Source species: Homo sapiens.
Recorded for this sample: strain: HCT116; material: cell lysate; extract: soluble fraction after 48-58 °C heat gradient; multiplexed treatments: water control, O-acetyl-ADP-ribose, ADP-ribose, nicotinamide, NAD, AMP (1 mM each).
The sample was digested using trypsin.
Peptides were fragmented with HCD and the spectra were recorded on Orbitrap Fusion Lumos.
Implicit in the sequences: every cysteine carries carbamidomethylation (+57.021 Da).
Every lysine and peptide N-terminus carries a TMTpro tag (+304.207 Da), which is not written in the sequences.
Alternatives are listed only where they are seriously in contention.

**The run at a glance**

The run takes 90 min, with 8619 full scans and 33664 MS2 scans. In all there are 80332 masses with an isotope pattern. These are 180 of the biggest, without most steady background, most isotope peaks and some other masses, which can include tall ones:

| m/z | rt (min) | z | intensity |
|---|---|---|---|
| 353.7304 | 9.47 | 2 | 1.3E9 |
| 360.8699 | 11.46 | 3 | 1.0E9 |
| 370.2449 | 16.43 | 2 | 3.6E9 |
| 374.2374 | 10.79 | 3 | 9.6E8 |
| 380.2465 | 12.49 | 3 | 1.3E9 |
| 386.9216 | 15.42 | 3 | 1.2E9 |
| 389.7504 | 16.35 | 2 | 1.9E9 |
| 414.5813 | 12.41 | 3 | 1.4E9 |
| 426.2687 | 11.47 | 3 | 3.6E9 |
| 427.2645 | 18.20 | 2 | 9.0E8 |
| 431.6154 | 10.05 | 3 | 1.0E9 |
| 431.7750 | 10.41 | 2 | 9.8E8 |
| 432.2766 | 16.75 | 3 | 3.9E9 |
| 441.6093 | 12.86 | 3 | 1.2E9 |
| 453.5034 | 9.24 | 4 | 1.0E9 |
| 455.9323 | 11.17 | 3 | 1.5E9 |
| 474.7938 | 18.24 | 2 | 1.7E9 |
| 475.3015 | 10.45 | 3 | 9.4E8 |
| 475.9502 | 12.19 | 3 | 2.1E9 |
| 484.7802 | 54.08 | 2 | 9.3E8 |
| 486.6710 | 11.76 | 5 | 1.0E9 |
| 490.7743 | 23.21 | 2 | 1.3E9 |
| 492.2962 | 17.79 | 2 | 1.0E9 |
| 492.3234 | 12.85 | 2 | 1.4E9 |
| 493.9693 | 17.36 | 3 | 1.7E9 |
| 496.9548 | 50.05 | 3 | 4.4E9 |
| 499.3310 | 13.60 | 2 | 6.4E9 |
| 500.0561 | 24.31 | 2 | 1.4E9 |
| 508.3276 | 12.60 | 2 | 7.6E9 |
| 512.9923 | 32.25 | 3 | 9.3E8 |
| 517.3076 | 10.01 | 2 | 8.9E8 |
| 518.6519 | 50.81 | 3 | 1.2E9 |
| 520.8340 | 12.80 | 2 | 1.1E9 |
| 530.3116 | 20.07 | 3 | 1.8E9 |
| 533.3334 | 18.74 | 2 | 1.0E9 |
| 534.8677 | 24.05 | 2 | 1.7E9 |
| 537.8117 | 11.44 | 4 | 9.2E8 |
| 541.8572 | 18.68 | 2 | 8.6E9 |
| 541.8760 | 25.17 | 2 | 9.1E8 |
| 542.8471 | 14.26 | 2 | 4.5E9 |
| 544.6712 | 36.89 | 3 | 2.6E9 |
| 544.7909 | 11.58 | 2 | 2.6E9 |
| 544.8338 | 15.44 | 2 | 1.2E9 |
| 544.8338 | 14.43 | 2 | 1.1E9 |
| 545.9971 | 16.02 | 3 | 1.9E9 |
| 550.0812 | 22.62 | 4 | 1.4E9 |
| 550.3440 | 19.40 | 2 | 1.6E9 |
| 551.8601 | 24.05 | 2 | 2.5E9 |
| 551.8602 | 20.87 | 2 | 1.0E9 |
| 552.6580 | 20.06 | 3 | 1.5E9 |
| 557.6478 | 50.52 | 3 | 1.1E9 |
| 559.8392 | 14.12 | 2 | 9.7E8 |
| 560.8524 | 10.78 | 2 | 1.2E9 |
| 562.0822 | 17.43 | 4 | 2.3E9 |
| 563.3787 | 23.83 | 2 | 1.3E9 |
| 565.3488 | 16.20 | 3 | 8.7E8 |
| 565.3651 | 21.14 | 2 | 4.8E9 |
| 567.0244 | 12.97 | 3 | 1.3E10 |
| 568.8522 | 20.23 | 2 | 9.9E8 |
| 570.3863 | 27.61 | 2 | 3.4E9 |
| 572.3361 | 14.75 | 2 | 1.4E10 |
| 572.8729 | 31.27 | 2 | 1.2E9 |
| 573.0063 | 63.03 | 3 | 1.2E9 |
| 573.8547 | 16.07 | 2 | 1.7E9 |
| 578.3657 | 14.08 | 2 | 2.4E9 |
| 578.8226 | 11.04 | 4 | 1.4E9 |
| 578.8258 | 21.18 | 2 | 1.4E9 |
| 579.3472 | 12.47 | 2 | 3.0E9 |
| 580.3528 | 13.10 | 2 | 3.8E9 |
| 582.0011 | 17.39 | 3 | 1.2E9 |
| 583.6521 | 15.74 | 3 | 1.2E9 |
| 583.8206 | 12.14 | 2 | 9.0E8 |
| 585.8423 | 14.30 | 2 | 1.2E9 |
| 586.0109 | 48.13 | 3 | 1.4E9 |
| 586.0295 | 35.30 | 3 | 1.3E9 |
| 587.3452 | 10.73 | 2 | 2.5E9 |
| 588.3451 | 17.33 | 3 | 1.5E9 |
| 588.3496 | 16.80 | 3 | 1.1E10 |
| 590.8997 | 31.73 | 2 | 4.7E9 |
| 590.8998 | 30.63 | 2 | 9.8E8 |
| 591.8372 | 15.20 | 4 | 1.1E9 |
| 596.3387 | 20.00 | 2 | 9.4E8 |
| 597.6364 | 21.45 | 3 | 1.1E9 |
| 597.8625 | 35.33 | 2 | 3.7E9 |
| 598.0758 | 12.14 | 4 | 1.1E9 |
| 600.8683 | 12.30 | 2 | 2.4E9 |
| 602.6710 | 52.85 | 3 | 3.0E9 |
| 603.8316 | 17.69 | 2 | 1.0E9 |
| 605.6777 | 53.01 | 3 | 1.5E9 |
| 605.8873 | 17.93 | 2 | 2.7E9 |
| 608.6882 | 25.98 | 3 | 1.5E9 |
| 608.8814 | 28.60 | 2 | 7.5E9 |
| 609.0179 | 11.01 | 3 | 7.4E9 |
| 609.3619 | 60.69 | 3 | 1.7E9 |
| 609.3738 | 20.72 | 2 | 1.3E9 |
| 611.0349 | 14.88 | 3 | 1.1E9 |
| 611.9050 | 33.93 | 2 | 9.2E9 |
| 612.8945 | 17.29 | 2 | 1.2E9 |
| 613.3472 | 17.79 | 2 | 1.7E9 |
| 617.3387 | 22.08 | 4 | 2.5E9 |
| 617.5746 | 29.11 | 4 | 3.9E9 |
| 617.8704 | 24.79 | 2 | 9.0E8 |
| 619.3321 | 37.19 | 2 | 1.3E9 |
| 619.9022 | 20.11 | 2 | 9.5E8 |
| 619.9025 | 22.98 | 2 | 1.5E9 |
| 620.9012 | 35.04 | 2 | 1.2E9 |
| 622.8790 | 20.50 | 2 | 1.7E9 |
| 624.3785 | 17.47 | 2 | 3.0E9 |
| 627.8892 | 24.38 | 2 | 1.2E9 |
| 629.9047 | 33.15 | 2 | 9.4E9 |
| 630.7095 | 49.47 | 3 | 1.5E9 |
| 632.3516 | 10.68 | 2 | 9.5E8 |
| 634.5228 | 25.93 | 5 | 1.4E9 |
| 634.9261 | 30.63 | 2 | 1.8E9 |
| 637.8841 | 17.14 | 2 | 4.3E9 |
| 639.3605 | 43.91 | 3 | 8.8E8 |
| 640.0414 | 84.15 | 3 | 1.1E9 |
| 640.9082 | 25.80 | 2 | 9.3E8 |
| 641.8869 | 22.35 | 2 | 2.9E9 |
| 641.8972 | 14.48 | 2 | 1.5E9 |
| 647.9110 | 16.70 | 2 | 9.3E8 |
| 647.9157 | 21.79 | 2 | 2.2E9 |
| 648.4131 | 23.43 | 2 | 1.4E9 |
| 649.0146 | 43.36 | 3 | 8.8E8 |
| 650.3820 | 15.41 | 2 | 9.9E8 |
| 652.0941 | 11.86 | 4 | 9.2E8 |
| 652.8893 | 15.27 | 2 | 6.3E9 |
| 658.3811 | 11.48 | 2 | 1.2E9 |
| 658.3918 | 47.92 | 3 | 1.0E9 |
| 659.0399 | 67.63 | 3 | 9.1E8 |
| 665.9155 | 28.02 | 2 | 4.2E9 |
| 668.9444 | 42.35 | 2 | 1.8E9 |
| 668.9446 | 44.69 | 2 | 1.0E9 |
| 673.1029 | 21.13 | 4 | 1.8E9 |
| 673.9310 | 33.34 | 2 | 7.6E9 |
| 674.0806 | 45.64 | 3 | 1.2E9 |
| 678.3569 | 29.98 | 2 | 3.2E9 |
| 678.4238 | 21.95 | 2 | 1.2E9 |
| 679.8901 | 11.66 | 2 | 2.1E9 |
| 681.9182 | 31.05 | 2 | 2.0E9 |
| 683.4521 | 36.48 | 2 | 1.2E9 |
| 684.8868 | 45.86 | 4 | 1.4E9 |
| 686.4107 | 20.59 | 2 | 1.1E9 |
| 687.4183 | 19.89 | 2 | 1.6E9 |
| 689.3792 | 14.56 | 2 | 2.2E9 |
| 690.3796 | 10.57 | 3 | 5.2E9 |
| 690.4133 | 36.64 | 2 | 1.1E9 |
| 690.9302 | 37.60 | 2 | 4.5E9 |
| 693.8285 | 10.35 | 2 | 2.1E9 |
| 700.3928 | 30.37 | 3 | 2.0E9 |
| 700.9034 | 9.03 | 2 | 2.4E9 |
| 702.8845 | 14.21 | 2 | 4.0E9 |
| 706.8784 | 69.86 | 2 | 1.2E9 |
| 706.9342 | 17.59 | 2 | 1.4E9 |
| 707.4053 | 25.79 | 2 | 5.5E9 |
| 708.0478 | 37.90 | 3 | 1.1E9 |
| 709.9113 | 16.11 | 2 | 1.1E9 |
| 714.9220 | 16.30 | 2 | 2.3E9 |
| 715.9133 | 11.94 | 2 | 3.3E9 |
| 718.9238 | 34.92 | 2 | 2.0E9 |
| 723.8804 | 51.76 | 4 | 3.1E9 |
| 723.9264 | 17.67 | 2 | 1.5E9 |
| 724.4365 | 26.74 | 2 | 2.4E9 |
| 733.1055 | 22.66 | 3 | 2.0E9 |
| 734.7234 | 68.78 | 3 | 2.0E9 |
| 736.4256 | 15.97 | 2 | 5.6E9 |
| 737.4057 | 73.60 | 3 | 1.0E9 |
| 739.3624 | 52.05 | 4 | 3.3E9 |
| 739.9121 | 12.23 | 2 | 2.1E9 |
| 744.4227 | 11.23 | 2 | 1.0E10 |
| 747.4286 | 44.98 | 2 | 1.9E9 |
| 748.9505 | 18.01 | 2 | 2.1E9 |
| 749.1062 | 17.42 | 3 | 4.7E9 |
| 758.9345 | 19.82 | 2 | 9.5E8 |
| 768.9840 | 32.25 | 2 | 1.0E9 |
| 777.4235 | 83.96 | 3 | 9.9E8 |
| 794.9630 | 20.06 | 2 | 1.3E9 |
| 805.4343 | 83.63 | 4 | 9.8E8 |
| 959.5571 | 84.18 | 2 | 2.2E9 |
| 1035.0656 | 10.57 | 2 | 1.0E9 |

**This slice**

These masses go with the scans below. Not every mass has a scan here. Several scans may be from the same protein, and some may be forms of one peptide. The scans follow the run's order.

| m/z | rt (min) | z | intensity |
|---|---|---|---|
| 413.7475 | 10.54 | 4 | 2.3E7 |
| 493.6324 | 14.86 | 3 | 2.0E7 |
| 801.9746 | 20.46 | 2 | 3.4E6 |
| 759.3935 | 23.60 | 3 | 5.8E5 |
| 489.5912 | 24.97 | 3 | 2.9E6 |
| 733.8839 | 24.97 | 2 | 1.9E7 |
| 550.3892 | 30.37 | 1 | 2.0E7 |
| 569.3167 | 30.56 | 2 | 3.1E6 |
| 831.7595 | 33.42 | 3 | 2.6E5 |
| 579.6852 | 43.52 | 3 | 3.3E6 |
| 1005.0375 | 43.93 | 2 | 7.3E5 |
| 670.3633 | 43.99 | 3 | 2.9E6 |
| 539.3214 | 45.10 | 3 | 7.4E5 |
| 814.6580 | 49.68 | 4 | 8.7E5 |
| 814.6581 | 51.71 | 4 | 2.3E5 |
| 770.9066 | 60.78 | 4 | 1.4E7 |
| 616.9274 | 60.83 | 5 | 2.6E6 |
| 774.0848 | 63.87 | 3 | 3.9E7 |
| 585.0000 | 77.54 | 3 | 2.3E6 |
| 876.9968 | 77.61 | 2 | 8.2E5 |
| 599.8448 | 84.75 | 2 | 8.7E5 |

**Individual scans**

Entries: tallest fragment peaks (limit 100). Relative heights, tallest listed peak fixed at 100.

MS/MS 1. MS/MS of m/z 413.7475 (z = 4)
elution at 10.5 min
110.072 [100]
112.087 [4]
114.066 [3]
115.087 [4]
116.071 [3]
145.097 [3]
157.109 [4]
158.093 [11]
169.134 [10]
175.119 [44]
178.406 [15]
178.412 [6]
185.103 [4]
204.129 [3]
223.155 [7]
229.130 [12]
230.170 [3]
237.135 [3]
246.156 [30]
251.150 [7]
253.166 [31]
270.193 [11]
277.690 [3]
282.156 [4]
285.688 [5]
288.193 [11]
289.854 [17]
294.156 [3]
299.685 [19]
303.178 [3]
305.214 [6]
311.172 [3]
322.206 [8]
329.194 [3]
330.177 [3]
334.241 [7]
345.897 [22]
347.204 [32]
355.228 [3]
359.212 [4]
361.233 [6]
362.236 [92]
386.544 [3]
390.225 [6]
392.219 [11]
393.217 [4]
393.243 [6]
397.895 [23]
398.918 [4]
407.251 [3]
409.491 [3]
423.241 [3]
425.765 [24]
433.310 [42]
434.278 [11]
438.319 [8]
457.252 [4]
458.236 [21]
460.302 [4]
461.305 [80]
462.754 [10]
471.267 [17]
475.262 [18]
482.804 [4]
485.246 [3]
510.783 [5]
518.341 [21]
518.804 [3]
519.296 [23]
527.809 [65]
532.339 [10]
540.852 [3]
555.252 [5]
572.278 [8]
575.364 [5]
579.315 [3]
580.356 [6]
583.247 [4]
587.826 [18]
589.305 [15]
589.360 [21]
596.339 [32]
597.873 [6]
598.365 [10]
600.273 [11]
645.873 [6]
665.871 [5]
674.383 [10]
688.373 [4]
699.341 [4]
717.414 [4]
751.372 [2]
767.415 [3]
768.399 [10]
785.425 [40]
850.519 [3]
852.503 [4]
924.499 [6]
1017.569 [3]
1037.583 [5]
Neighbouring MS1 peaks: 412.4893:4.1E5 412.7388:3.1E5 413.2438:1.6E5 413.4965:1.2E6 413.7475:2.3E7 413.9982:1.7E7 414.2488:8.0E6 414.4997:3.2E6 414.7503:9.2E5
Ions assigned: 175.119: y1 | 246.156: y2 | 347.204: y3 | 475.262: y4 | 589.305: y5 | 688.373: y6 | 785.425: y7 | 393.217: y7 2+ | 471.267: y8 2+ | 527.809: y9 2+ | 596.339: y10 2+ | 397.895: y10 3+ | 645.873: y11 2+ | 362.236: b1 | 461.305: b2 | 598.365: b3 | 299.685: b3 2+ | 434.278: b5 2+ | 289.854: b5 3+ | 482.804: b6 2+ | 322.206: b6 3+ | 532.339: b7 2+ | 355.228: b7 3+ | 589.360: b8 2+ | 393.243: b8 3+ | 157.109: y1-H2O | 158.093: y1-NH3 | 229.130: y2-NH3 | 329.194: y3-H2O | 330.177: y3-NH3 | 457.252: y4-H2O | 458.236: y4-NH3 | 572.278: y5-NH3 | 767.415: y7-H2O | 768.399: y7-NH3 | 924.499: y8-NH3 | 462.754: y8-NH3 2+ | 1037.583: y9-NH3 | 518.804: y9-H2O 2+ | 519.296: y9-NH3 2+ | 587.826: y10-NH3 2+ | 580.356: b3-H2O | 850.519: b5-NH3 | 425.765: b5-NH3 2+ | 334.241: a1 | 433.310: a2 | 409.491: prec-NH3 4+ | 223.155: internal-HL-CO | 237.135: internal-VH | 251.150: internal-HL | 270.193: internal-LR | 311.172: internal-PVN | 407.251: internal-HLR | 110.072: imm. H | 112.087: imm. R-NH3 | 305.214: tag ion
Interpretation: GVHLRPVNQTAR
Match probability: 0.99

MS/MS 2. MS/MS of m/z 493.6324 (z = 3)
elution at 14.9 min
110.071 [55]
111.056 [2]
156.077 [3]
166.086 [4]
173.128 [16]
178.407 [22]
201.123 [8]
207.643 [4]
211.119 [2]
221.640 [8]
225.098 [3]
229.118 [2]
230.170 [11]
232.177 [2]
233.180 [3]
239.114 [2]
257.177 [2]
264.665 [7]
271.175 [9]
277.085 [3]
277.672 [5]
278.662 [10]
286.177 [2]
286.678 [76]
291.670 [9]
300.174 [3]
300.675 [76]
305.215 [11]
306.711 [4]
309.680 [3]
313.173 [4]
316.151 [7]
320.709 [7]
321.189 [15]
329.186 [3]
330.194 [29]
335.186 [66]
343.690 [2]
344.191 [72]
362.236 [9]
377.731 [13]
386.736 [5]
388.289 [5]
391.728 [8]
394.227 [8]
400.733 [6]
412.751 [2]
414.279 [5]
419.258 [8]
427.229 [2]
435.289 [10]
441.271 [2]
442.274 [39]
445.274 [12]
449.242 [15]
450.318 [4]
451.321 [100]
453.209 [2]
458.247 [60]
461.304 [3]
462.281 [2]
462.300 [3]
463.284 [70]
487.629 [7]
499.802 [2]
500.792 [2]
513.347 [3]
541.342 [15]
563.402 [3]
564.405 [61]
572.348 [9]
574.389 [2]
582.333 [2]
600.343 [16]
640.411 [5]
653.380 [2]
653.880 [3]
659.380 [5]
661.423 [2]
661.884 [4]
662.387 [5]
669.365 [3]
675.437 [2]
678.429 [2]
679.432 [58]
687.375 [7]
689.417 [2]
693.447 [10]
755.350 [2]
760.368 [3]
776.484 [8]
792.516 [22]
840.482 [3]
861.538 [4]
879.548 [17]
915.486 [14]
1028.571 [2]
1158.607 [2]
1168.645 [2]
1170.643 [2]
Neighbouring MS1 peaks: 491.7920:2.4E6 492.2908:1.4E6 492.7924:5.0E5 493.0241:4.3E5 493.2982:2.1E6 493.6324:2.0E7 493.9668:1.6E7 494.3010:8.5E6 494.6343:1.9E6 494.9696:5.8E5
Ions assigned: 451.321: y1 | 564.405: y2 | 679.432: y3 | 792.516: y4 | 879.548: y5 | 362.236: b1 | 463.284: b2 | 600.343: b3 | 300.675: b3 2+ | 687.375: b4 | 344.191: b4 2+ | 400.733: b5 2+ | 915.486: b6 | 458.247: b6 2+ | 1028.571: b7 | 661.423: y3-H2O | 861.538: y5-H2O | 499.802: y6-H2O 2+ | 445.274: b2-H2O | 582.333: b3-H2O | 291.670: b3-H2O 2+ | 669.365: b4-H2O | 335.186: b4-H2O 2+ | 391.728: b5-H2O 2+ | 449.242: b6-H2O 2+ | 435.289: a2 | 572.348: a3 | 659.380: a4 | 487.629: prec-H2O 3+ | 173.128: internal-SL-CO | 201.123: internal-SL | 211.119: internal-TH-CO | 225.098: internal-HS | 229.118: internal-LD | 239.114: internal-TH | 316.151: internal-SLD | 453.209: internal-HSLD | 110.071: imm. H | 305.215: tag ion
Interpretation: GTHSLDIK
Match probability: 0.99

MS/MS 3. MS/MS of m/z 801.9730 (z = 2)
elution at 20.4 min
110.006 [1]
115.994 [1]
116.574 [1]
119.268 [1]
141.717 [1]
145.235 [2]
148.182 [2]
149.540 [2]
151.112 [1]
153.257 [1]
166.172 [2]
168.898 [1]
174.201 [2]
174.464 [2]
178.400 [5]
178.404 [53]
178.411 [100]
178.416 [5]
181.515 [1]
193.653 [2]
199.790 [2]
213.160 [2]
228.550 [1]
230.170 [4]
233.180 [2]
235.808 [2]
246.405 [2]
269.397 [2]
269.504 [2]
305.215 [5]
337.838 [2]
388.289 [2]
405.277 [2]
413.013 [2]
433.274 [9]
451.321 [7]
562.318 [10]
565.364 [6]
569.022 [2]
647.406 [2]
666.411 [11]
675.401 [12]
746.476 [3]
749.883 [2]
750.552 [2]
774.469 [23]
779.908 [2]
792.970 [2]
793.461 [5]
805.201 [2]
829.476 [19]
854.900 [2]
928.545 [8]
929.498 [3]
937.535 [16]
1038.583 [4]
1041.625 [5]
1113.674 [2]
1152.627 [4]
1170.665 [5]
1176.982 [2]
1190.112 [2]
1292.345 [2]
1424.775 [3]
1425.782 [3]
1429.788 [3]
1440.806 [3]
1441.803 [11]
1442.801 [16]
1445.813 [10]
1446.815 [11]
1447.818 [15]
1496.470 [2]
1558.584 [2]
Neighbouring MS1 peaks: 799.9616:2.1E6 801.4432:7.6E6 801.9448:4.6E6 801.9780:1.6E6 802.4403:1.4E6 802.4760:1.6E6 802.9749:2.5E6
Ions assigned: 451.321: y1 | 565.364: y2 | 666.411: y3 | 829.476: y4 | 928.545: y5 | 1041.625: y6 | 1170.665: y7 | 433.274: b1 | 562.318: b2 | 675.401: b3 | 774.469: b4 | 937.535: b5 | 1038.583: b6 | 1152.627: b7 | 405.277: a1 | 647.406: a3 | 746.476: a4 | 792.970: prec-H2O 2+ | 793.461: prec-NH3 2+ | 305.215: tag ion
Interpretation: QELVYTNK
Match probability: 0.99

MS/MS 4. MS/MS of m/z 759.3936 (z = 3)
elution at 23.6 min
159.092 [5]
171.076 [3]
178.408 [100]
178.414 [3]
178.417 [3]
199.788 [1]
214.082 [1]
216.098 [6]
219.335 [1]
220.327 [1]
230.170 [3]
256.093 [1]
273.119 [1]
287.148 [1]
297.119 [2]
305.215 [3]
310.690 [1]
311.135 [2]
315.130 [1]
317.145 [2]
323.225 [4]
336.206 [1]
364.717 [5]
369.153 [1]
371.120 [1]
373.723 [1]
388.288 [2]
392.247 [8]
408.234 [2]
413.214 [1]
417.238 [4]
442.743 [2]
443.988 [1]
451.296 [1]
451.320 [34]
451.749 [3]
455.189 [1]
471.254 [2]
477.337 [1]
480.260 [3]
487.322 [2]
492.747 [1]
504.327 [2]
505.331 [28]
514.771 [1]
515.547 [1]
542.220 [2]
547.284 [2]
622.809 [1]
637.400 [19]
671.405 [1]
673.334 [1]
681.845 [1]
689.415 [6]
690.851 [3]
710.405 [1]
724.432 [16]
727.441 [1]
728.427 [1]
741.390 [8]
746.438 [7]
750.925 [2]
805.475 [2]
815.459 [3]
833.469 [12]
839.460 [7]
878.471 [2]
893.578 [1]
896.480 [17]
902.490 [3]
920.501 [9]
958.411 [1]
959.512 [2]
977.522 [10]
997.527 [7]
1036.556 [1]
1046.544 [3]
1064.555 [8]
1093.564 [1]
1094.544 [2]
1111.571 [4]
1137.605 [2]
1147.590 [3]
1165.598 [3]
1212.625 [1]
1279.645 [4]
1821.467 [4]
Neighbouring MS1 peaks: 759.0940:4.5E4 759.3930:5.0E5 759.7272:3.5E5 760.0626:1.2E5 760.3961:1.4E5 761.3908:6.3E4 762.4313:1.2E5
Ions assigned: 451.320: y1 | 637.400: y2 | 724.432: y3 | 839.460: y4 | 896.480: y5 | 997.527: y6 | 1111.571: y7 | 1212.625: y8 | 392.247: b1 | 505.331: b2 | 689.415: b4 | 746.438: b5 | 833.469: b6 | 920.501: b7 | 977.522: b8 | 1064.555: b9 | 1165.598: b10 | 1279.645: b11 | 310.690: y2-NH3 2+ | 878.471: y5-H2O | 1093.564: y7-H2O | 1094.544: y7-NH3 | 547.284: y7-H2O 2+ | 487.322: b2-H2O | 671.405: b4-H2O | 728.427: b5-H2O | 815.459: b6-H2O | 902.490: b7-H2O | 959.512: b8-H2O | 1046.544: b9-H2O | 1147.590: b10-H2O | 477.337: a2 | 805.475: a6 | 1036.556: a9 | 1137.605: a10 | 216.098: internal-TN | 273.119: internal-NTG | 317.145: internal-TNT | 159.092: imm. W | 305.215: tag ion
Interpretation: SLPSGSSGSTNTGDSWK
Match probability: 0.99

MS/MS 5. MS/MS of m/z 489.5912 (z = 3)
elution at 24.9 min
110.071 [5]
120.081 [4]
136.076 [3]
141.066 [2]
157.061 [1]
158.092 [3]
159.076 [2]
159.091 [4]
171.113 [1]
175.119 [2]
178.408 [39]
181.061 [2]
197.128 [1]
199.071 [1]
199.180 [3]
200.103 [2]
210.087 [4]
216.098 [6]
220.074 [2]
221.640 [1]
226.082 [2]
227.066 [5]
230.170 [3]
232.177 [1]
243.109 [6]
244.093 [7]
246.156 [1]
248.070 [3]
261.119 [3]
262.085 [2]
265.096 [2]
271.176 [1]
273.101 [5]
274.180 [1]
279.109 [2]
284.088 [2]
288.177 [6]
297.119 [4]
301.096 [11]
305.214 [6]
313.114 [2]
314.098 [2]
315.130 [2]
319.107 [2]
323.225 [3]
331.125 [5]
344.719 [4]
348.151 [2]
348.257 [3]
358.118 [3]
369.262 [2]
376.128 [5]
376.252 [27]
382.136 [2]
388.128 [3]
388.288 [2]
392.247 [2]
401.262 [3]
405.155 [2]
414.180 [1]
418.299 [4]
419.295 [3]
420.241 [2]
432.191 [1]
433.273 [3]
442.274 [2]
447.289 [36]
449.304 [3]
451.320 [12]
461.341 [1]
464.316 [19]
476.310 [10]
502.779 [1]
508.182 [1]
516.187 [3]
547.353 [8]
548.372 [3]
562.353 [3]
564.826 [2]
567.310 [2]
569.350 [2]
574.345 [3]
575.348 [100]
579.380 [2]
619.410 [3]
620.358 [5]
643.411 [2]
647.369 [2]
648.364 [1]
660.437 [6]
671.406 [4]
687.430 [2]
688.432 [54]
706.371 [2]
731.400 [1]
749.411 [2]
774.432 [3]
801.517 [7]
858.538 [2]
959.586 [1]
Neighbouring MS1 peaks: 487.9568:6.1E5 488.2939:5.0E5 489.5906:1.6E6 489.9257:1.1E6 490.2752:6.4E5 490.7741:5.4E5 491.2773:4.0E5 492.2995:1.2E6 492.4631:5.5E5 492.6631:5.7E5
Ions assigned: 261.119: y2 | 348.151: y3 | 508.182: y4 | 376.252: b1 | 447.289: b2 | 575.348: b3 | 688.432: b4 | 801.517: b5 | 858.538: b6 | 959.586: b7 | 243.109: y2-H2O | 244.093: y2-NH3 | 331.125: y3-NH3 | 671.406: b4-NH3 | 348.257: a1 | 419.295: a2 | 547.353: a3 | 660.437: a4 | 141.066: internal-GT-H2O | 159.076: internal-GT | 171.113: internal-IG | 200.103: internal-AQ | 216.098: internal-SQ | 220.074: internal-CS-CO | 248.070: internal-CS | 262.085: internal-TC | 301.096: internal-GTC-H2O | 319.107: internal-GTC | 358.118: internal-CSQ-H2O | 376.128: internal-CSQ | 432.191: internal-IGTC | 305.214: tag ion
Interpretation: AAQLIGTCSQN
Match probability: 0.99

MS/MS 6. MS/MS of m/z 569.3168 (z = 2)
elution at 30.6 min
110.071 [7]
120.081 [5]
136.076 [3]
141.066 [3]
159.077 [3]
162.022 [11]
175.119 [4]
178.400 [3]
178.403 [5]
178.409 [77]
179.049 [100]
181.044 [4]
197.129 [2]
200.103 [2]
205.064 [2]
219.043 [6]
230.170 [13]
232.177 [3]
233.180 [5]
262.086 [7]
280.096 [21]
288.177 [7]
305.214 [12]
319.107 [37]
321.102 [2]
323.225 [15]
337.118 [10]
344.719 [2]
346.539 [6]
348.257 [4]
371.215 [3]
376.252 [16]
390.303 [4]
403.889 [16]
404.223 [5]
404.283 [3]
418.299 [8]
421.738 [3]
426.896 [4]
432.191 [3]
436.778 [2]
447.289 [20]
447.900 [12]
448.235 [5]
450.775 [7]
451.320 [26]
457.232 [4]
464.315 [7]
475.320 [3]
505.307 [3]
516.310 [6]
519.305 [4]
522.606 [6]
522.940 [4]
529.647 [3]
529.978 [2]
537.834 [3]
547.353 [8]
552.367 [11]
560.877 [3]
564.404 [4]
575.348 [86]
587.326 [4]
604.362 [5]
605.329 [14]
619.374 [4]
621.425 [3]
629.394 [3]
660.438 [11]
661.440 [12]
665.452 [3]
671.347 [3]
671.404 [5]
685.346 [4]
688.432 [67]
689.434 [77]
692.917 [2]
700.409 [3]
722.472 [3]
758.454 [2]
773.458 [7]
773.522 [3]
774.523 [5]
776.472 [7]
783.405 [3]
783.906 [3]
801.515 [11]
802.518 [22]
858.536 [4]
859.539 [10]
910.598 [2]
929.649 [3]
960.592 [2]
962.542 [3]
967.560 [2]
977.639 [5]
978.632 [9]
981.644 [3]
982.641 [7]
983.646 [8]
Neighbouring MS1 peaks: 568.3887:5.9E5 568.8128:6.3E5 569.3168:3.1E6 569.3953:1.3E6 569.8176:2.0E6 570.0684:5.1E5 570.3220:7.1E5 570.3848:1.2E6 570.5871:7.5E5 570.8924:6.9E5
Against scan 5, the neutral mass is about 329.13 Da lighter. Recurring here: scan 5's b1, b2, b3, b4, b5 and b6. Moved by the same mass: that scan's y4 to 179.049 (y1 here).
Ions assigned: 179.049: y1 | 280.096: y2 | 337.118: y3 | 376.252: b1 | 447.289: b2 | 575.348: b3 | 688.432: b4 | 801.515: b5 | 858.536: b6 | 262.086: y2-H2O | 319.107: y3-H2O | 432.191: y4-H2O | 671.404: b4-NH3 | 348.257: a1 | 547.353: a3 | 660.438: a4 | 773.522: a5 | 305.214: tag ion
Interpretation: AAQLIGTC
Match probability: 0.99

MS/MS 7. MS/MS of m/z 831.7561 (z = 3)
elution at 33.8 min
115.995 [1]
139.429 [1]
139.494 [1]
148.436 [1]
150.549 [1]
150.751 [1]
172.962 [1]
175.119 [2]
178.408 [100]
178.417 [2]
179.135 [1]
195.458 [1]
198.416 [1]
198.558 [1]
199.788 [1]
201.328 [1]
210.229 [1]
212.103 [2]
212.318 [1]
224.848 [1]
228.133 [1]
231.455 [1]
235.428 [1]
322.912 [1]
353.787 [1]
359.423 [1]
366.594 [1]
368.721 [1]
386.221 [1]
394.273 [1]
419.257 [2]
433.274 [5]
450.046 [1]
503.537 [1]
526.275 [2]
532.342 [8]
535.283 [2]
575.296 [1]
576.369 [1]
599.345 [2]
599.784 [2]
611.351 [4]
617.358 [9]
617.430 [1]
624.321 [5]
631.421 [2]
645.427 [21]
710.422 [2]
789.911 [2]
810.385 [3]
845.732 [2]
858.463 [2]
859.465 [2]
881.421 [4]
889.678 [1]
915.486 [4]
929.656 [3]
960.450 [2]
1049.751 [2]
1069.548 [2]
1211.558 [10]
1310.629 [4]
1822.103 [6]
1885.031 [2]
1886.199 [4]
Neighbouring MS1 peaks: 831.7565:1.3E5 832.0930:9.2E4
Ions assigned: 175.119: y1 | 624.321: y6 | 810.385: y8 | 881.421: y9 | 1211.558: y12 | 1310.629: y13 | 433.274: b2 | 617.358: b4 | 858.463: b7 | 915.486: b8 | 599.345: b4-H2O | 859.465: b7 M+1
Interpretation: GAPSPGSGPGLVGCLAGEPAGSHR isolated at M+1
Match probability: 0.90

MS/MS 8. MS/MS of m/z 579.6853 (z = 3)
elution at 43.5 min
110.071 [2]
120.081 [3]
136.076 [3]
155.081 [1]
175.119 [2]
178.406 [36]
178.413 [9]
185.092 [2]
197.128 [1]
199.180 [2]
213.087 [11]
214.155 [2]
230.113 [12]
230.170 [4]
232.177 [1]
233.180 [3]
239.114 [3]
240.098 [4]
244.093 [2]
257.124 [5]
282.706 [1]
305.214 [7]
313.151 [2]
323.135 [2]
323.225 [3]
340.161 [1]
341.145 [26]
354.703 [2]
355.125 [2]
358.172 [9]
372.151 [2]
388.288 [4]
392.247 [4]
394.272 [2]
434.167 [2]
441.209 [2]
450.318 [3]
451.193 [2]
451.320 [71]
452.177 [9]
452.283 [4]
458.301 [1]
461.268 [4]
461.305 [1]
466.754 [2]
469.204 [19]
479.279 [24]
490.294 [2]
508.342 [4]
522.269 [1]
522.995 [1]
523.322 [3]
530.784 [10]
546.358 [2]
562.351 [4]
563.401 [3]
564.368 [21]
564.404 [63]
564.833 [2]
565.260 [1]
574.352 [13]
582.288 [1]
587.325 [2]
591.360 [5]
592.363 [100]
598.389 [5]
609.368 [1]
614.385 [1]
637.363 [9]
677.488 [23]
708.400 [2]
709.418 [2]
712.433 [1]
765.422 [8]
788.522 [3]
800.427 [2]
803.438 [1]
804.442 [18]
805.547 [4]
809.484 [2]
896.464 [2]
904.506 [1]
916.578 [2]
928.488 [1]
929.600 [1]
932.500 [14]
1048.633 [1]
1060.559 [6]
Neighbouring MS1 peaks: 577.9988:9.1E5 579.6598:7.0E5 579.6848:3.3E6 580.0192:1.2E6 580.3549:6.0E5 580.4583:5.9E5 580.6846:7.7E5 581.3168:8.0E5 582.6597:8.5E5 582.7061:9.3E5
Ions assigned: 451.320: y1 | 564.404: y2 | 282.706: y2 2+ | 677.488: y3 | 805.547: y4 | 1048.633: y6 | 392.247: b1 | 479.279: b2 | 592.363: b3 | 804.442: b5 | 932.500: b6 | 1060.559: b7 | 788.522: y4-NH3 | 916.578: y5-NH3 | 564.833: y7-NH3 2+ | 461.268: b2-H2O | 574.352: b3-H2O | 564.368: a3 | 904.506: a6 | 185.092: internal-PD-CO | 213.087: internal-PD | 244.093: internal-DQ | 257.124: internal-QQ | 341.145: internal-PDQ | 372.151: internal-DQQ | 469.204: internal-PDQQ | 582.288: internal-PDQQL | 305.214: tag ion
Interpretation: SSIPDQQLLK
Match probability: 0.99

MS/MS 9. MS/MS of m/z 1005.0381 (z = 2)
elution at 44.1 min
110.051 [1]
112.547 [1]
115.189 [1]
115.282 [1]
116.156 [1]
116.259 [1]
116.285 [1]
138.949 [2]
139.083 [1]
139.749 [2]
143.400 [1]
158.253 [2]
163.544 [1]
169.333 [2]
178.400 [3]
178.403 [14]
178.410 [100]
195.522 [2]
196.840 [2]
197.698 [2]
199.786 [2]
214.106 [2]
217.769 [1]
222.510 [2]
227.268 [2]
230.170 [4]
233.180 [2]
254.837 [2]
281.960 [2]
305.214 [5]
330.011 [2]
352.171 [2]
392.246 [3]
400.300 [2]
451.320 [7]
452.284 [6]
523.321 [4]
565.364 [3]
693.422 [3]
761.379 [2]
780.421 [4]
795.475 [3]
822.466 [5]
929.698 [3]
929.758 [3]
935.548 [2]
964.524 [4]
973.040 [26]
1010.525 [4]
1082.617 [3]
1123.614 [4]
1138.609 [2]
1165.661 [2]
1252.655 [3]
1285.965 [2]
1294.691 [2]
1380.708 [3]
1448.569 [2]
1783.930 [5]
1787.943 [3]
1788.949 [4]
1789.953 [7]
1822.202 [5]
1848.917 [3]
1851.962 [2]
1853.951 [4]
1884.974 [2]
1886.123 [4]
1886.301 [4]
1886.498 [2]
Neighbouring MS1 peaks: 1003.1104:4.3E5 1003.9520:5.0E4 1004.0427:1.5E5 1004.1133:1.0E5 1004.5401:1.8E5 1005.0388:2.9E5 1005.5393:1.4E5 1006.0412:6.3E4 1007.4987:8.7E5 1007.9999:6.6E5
Ions assigned: 451.320: y1 | 565.364: y2 | 693.422: y3 | 822.466: y4 | 935.548: y5 | 1082.617: y6 | 452.284: b1 | 523.321: b2 | 780.421: b4 | 1165.661: y7-CH4SO | 1294.691: y8-CH4SO | 1010.525: b6-CH4SO | 1123.614: b7-CH4SO | 1252.655: b8-CH4SO | 1380.708: b9-CH4SO | 973.040: prec-CH4SO 2+ | 305.214: tag ion
Interpretation: FAQEM[Oxidation]FIEQNK
Match probability: 0.90

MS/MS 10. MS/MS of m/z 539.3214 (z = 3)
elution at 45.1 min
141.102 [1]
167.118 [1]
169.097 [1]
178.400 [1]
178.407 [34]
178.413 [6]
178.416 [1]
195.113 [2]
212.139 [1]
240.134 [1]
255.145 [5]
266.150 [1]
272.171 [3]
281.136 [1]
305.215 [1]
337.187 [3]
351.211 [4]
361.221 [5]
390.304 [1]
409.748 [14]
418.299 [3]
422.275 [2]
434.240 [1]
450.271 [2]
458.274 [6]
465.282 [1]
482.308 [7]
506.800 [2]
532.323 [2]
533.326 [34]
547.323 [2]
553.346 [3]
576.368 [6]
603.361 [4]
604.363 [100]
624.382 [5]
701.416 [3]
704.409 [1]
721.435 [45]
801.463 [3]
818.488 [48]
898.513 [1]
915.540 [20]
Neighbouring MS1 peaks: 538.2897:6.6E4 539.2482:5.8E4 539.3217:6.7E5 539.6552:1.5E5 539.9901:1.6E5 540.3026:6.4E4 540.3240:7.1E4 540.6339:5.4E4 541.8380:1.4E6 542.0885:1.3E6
Ions assigned: 272.171: y2 | 482.308: y4 | 553.346: y5 | 624.382: y6 | 721.435: y7 | 361.221: y7 2+ | 818.488: y8 | 409.748: y8 2+ | 915.540: y9 | 458.274: y9 2+ | 506.800: y10 2+ | 418.299: b1 | 533.326: b2 | 604.363: b3 | 701.416: b4 | 255.145: y2-NH3 | 465.282: y4-NH3 | 704.409: y7-NH3 | 801.463: y8-NH3 | 898.513: y9-NH3 | 390.304: a1 | 576.368: a3 | 141.102: internal-AP-CO | 167.118: internal-PP-CO | 169.097: internal-AP | 195.113: internal-PP | 240.134: internal-PAA | 266.150: internal-APP | 337.187: internal-PPAA | 434.240: internal-PPPAA | 450.271: internal-PAAPL | 547.323: internal-PPAAPL | 305.215: tag ion
Interpretation: LDAPPPPAAPLPR
Match probability: 0.99

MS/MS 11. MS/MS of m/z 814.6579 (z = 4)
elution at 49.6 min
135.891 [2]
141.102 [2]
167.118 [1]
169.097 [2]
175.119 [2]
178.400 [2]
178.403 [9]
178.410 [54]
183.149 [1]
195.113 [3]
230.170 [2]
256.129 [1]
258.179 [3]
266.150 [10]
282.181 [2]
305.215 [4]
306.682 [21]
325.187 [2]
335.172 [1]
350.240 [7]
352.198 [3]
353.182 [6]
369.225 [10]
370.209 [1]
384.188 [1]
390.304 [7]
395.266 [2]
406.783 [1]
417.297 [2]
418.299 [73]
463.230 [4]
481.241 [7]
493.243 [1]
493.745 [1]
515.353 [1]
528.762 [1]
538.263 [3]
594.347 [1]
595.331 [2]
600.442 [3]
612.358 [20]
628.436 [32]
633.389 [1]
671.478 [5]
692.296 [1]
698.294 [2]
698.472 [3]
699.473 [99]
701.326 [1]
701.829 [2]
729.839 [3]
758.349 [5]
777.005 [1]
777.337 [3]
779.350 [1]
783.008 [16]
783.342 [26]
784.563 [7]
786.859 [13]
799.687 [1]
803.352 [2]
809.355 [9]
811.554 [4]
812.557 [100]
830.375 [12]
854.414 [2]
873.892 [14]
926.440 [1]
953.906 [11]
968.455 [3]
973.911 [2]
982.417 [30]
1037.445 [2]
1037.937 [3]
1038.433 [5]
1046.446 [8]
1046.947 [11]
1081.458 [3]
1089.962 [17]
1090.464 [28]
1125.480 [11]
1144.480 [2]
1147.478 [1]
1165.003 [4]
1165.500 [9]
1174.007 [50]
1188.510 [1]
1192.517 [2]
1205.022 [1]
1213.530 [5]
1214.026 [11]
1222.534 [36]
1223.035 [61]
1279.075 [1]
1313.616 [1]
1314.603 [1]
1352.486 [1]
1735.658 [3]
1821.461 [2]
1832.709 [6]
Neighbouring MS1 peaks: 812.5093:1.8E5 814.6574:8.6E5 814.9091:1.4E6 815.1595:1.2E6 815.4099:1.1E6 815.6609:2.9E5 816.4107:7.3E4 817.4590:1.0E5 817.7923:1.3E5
Ions assigned: 175.119: y1 | 369.225: y3 | 612.358: y5 | 306.682: y5 2+ | 493.243: y10 2+ | 528.762: y11 2+ | 701.326: y16 2+ | 729.839: y17 2+ | 758.349: y18 2+ | 786.859: y19 2+ | 830.375: y20 2+ | 873.892: y21 2+ | 953.906: y22 2+ | 982.417: y23 2+ | 1046.446: y24 2+ | 1089.962: y25 2+ | 1125.480: y26 2+ | 1174.007: y27 2+ | 783.008: y27 3+ | 1222.534: y28 2+ | 1279.075: y29 2+ | 1314.603: y30 2+ | 418.299: b1 | 515.353: b2 | 628.436: b3 | 699.473: b4 | 812.557: b5 | 352.198: y3-NH3 | 594.347: y5-H2O | 595.331: y5-NH3 | 854.414: y8-NH3 | 968.455: y10-NH3 | 973.911: y23-NH3 2+ | 1037.445: y24-H2O 2+ | 1037.937: y24-NH3 2+ | 1081.458: y25-NH3 2+ | 1165.003: y27-H2O 2+ | 1165.500: y27-NH3 2+ | 1213.530: y28-H2O 2+ | 1214.026: y28-NH3 2+ | 390.304: a1 | 600.442: a3 | 671.478: a4 | 784.563: a5 | 141.102: internal-PA-CO | 167.118: internal-PP-CO | 169.097: internal-PA | 195.113: internal-PP | 256.129: internal-PAS | 266.150: internal-PPA | 282.181: internal-PLA | 353.182: internal-PPAS | 384.188: internal-PASQ | 395.266: internal-PLAL | 481.241: internal-PPASQ | 538.263: internal-PPASQG | 305.215: tag ion | 493.745: y10 2+ M+1 | 701.829: y16 2+ M+1 | 783.342: y27 3+ M+1 | 1038.433: y24-NH3 2+ M+1 | 1046.947: y24 2+ M+1 | 1090.464: y25 2+ M+1 | 1223.035: y28 2+ M+1
Interpretation: LPLALPPASQGCSSGGGGGGSSAGGSGN[Deamidated]SRPPR
Match probability: 0.99

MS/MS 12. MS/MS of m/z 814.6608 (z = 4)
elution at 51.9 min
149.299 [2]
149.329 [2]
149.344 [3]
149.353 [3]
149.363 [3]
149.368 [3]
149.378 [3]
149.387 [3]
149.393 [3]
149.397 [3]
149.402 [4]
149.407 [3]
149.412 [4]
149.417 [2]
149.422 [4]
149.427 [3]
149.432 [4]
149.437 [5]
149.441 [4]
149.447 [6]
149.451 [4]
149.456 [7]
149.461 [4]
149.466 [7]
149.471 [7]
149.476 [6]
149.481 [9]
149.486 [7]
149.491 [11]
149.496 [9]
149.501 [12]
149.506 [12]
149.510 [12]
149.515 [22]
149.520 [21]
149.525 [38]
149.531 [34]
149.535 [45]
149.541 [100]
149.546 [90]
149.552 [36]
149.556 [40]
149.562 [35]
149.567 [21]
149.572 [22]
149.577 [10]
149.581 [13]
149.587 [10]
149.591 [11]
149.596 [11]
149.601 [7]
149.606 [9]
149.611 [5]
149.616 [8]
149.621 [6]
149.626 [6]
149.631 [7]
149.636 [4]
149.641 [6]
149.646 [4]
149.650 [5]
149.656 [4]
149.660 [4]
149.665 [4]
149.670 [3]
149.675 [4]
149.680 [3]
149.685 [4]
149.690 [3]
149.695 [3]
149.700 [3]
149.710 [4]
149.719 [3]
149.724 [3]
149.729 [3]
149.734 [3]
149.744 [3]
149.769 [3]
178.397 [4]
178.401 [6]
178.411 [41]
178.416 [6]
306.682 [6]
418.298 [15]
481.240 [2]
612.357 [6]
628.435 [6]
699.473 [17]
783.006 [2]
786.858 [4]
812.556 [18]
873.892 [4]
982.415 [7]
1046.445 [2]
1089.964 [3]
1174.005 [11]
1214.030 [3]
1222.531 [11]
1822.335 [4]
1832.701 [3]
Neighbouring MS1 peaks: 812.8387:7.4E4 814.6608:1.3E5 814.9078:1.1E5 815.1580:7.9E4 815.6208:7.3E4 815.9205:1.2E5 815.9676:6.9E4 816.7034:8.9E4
The same precursor as scan 11, but 2 min later. Recurring here: scan 11's y19 2+, y21 2+, y23 2+, y24 2+, y25 2+, y27 2+, y27 3+ and y28 2+.
Ions assigned: 612.357: y5 | 306.682: y5 2+ | 786.858: y19 2+ | 873.892: y21 2+ | 982.415: y23 2+ | 1046.445: y24 2+ | 1089.964: y25 2+ | 1174.005: y27 2+ | 783.006: y27 3+ | 1222.531: y28 2+ | 418.298: b1 | 628.435: b3 | 699.473: b4 | 812.556: b5 | 1214.030: y28-NH3 2+
Interpretation: LPLALPPASQGCSSGGGGGGSSAGGSGN[Deamidated]SRPPR
Match probability: 0.75
Could also be: none of these [0.25]

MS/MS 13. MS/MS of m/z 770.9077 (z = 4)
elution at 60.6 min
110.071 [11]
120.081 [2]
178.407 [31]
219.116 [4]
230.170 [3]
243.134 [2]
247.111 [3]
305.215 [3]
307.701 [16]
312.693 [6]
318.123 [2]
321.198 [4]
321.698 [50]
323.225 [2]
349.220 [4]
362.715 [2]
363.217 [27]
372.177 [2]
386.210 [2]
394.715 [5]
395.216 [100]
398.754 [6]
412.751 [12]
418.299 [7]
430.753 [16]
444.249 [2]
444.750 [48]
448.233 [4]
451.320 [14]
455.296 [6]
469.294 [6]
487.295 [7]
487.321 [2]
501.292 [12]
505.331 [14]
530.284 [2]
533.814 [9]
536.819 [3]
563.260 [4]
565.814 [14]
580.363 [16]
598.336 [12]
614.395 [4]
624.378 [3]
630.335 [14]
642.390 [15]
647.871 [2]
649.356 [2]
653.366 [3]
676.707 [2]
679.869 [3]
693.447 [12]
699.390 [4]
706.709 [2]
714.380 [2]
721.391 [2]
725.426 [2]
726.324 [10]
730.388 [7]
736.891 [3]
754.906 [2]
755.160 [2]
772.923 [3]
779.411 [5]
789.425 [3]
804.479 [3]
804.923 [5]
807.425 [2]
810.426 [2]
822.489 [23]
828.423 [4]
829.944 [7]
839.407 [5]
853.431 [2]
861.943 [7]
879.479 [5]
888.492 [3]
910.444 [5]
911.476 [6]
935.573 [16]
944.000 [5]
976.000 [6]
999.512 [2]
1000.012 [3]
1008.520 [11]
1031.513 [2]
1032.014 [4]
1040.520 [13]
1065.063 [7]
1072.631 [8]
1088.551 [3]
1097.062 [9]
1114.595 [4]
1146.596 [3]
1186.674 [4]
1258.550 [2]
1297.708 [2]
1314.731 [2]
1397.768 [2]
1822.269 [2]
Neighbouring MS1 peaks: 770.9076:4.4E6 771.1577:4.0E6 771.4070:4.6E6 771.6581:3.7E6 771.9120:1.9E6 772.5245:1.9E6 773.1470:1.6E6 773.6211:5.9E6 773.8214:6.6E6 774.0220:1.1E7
Ions assigned: 451.320: y1 | 580.363: y2 | 693.447: y3 | 822.489: y4 | 935.573: y5 | 1072.631: y6 | 536.819: y6 2+ | 1186.674: y7 | 1314.731: y8 | 804.923: y10 2+ | 861.943: y11 2+ | 911.476: y12 2+ | 976.000: y13 2+ | 1040.520: y14 2+ | 1097.062: y15 2+ | 1146.596: y16 2+ | 418.299: b1 | 505.331: b2 | 642.390: b3 | 321.698: b3 2+ | 789.425: b4 | 395.216: b4 2+ | 888.492: b5 | 444.750: b5 2+ | 501.292: b6 2+ | 565.814: b7 2+ | 630.335: b8 2+ | 679.869: b9 2+ | 736.891: b10 2+ | 810.426: b11 2+ | 804.479: y4-H2O | 1297.708: y8-NH3 | 649.356: y8-NH3 2+ | 1397.768: y9-CH4SO | 772.923: y10-CH4SO 2+ | 829.944: y11-CH4SO 2+ | 853.431: y11-NH3 2+ | 879.479: y12-CH4SO 2+ | 944.000: y13-CH4SO 2+ | 1008.520: y14-CH4SO 2+ | 1031.513: y14-H2O 2+ | 1032.014: y14-NH3 2+ | 1065.063: y15-CH4SO 2+ | 1088.551: y15-NH3 2+ | 1114.595: y16-CH4SO 2+ | 487.321: b2-H2O | 624.378: b3-H2O | 312.693: b3-H2O 2+ | 725.426: b4-CH4SO | 386.210: b4-H2O 2+ | 614.395: a3 | 754.906: prec-CH4SO 4+ | 219.116: internal-M[Oxidation]V-CO | 243.134: internal-IE | 247.111: internal-M[Oxidation]V | 372.177: internal-IEE | 110.071: imm. H | 120.081: imm. F | 305.215: tag ion | 755.160: prec-CH4SO 4+ M+1
Interpretation: ISHM[Oxidation]VIEEVNFM[Oxidation]QNHLEIEK
Match probability: 0.99

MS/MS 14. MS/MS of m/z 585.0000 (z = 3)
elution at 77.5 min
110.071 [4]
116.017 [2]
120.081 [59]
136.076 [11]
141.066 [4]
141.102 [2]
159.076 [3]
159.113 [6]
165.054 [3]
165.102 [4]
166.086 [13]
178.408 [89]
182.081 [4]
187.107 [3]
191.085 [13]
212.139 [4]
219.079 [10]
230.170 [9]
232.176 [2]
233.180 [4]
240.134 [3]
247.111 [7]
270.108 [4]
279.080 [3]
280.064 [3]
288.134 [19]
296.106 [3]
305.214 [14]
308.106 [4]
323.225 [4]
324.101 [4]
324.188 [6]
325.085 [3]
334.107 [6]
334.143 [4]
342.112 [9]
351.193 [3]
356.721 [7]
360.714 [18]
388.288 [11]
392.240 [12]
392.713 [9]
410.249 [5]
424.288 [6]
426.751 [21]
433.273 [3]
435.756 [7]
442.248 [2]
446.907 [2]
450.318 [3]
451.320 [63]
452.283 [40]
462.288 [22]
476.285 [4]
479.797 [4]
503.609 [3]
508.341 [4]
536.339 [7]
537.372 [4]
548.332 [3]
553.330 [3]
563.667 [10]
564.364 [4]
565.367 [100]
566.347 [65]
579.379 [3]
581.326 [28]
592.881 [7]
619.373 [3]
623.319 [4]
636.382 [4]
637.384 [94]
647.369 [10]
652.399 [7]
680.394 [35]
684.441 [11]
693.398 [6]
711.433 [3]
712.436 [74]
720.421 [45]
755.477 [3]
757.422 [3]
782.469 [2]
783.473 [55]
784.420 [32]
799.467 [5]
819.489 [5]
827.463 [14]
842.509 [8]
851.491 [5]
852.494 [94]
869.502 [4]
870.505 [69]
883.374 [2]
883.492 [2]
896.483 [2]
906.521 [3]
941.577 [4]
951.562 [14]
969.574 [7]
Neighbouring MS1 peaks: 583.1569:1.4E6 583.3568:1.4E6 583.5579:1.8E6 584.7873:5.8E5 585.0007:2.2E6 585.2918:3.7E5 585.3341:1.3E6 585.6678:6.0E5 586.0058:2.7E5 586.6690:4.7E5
Ions assigned: 451.320: y1 | 566.347: y2 | 637.384: y3 | 784.420: y4 | 392.713: y4 2+ | 883.492: y5 | 442.248: y5 2+ | 452.283: b1 | 565.367: b2 | 712.436: b3 | 783.473: b4 | 870.505: b5 | 969.574: b6 | 548.332: y2-H2O | 619.373: y3-H2O | 720.421: y4-CH4SO | 360.714: y4-CH4SO 2+ | 819.489: y5-CH4SO | 410.249: y5-CH4SO 2+ | 906.521: y6-CH4SO | 852.494: b5-H2O | 951.562: b6-H2O | 424.288: a1 | 537.372: a2 | 684.441: a3 | 755.477: a4 | 842.509: a5 | 941.577: a6 | 563.667: prec-CH4SO 3+ | 141.066: internal-AS-H2O | 159.076: internal-AS | 159.113: internal-SV-CO | 187.107: internal-SV | 191.085: internal-M[Oxidation]A-CO | 219.079: internal-M[Oxidation]A | 247.111: internal-VM[Oxidation] | 334.107: internal-M[Oxidation]AD | 334.143: internal-SVM[Oxidation] | 120.081: imm. F | 305.214: tag ion
Interpretation: FLFASVM[Oxidation]ADK
Match probability: 0.99

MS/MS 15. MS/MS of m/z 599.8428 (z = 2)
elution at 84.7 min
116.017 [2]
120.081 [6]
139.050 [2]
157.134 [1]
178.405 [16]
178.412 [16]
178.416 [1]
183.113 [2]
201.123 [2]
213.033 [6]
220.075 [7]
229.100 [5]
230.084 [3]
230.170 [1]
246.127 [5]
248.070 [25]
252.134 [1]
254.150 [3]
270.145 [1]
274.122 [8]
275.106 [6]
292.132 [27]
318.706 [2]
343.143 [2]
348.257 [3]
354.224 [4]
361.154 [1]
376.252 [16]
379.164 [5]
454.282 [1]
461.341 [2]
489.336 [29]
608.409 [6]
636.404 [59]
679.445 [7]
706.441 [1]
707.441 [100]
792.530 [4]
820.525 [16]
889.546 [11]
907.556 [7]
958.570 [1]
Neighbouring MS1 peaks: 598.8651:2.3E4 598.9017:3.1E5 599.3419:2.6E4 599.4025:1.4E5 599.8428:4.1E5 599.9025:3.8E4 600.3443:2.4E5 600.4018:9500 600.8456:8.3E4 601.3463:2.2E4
Ions assigned: 292.132: y2 | 379.164: y3 | 376.252: b1 | 489.336: b2 | 636.404: b3 | 707.441: b4 | 820.525: b5 | 907.556: b6 | 274.122: y2-H2O | 361.154: y3-H2O | 889.546: b6-H2O | 348.257: a1 | 461.341: a2 | 608.409: a3 | 679.445: a4 | 792.530: a5 | 183.113: internal-IS-H2O | 201.123: internal-IS | 220.075: internal-SC-CO | 248.070: internal-SC | 120.081: imm. F
Interpretation: ALFAISCL
Match probability: 0.99

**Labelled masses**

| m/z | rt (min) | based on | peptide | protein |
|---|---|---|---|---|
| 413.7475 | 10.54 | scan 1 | GVHLRPVNQTAR | SHTN1 |
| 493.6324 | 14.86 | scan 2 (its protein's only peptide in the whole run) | GTHSLDIK | NARF (rests on one peptide) |
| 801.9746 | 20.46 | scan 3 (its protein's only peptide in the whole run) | QELVYTNK | OPTN (rests on one peptide) |
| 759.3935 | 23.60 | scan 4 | SLPSGSSGSTNTGDSWK | PLEKHG5 |
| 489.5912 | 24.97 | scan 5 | AAQLIGTCSQN | HSPBP1 |
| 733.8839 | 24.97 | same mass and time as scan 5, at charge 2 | AAQLIGTCSQN | HSPBP1 |
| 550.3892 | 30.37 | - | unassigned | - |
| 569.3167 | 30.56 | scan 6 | AAQLIGTC | HSPBP1 |
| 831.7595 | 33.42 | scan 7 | GAPSPGSGPGLVGCLAGEPAGSHR isolated at M+1 | PLEKHG5 |
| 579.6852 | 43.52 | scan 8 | SSIPDQQLLK | SHTN1 |
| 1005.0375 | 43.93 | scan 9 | FAQEM[Oxidation]FIEQNK | SHTN1 |
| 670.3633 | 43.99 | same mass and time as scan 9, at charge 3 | FAQEM[Oxidation]FIEQNK | SHTN1 |
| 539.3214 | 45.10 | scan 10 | LDAPPPPAAPLPR | SORT1 |
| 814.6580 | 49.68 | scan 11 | LPLALPPASQGCSSGGGGGGSSAGGSGN[Deamidated]SRPPR | HSPBP1 |
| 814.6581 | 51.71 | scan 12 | LPLALPPASQGCSSGGGGGGSSAGGSGN[Deamidated]SRPPR (uncertain) | HSPBP1, if the peptide is right |
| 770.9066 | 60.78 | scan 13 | ISHM[Oxidation]VIEEVNFM[Oxidation]QNHLEIEK | SHTN1 |
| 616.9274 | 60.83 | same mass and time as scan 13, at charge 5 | ISHM[Oxidation]VIEEVNFM[Oxidation]QNHLEIEK | SHTN1 |
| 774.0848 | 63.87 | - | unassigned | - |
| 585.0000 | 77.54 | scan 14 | FLFASVM[Oxidation]ADK | SORT1 |
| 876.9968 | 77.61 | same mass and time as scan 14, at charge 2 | FLFASVM[Oxidation]ADK | SORT1 |
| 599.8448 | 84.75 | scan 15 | ALFAISCL | HSPBP1 |

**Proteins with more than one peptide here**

- Scans 1, 8, 9 and 13: 4 peptides of Shootin-1 (SHTN1, A0MZ66). These scans cover residues 58-77, 234-244, 255-264 and 420-431 of its 631 residues.
- Scans 4 and 7: 2 peptides of Pleckstrin homology domain-containing family G member 5 (PLEKHG5, O94827). These scans cover residues 227-243 and 931-954 of its 1006 residues.
- Scans 5, 6, 11 and 15: 4 peptides of Hsp70-binding protein 1 (HSPBP1, Q9NZL4). These scans cover residues 11-43, 165-175 and 208-215 of its 359 residues. Scan 12 may belong here too.
- Scans 10 and 14: 2 peptides of Sortilin (SORT1, Q99523). These scans cover residues 37-49 and 312-321 of its 831 residues.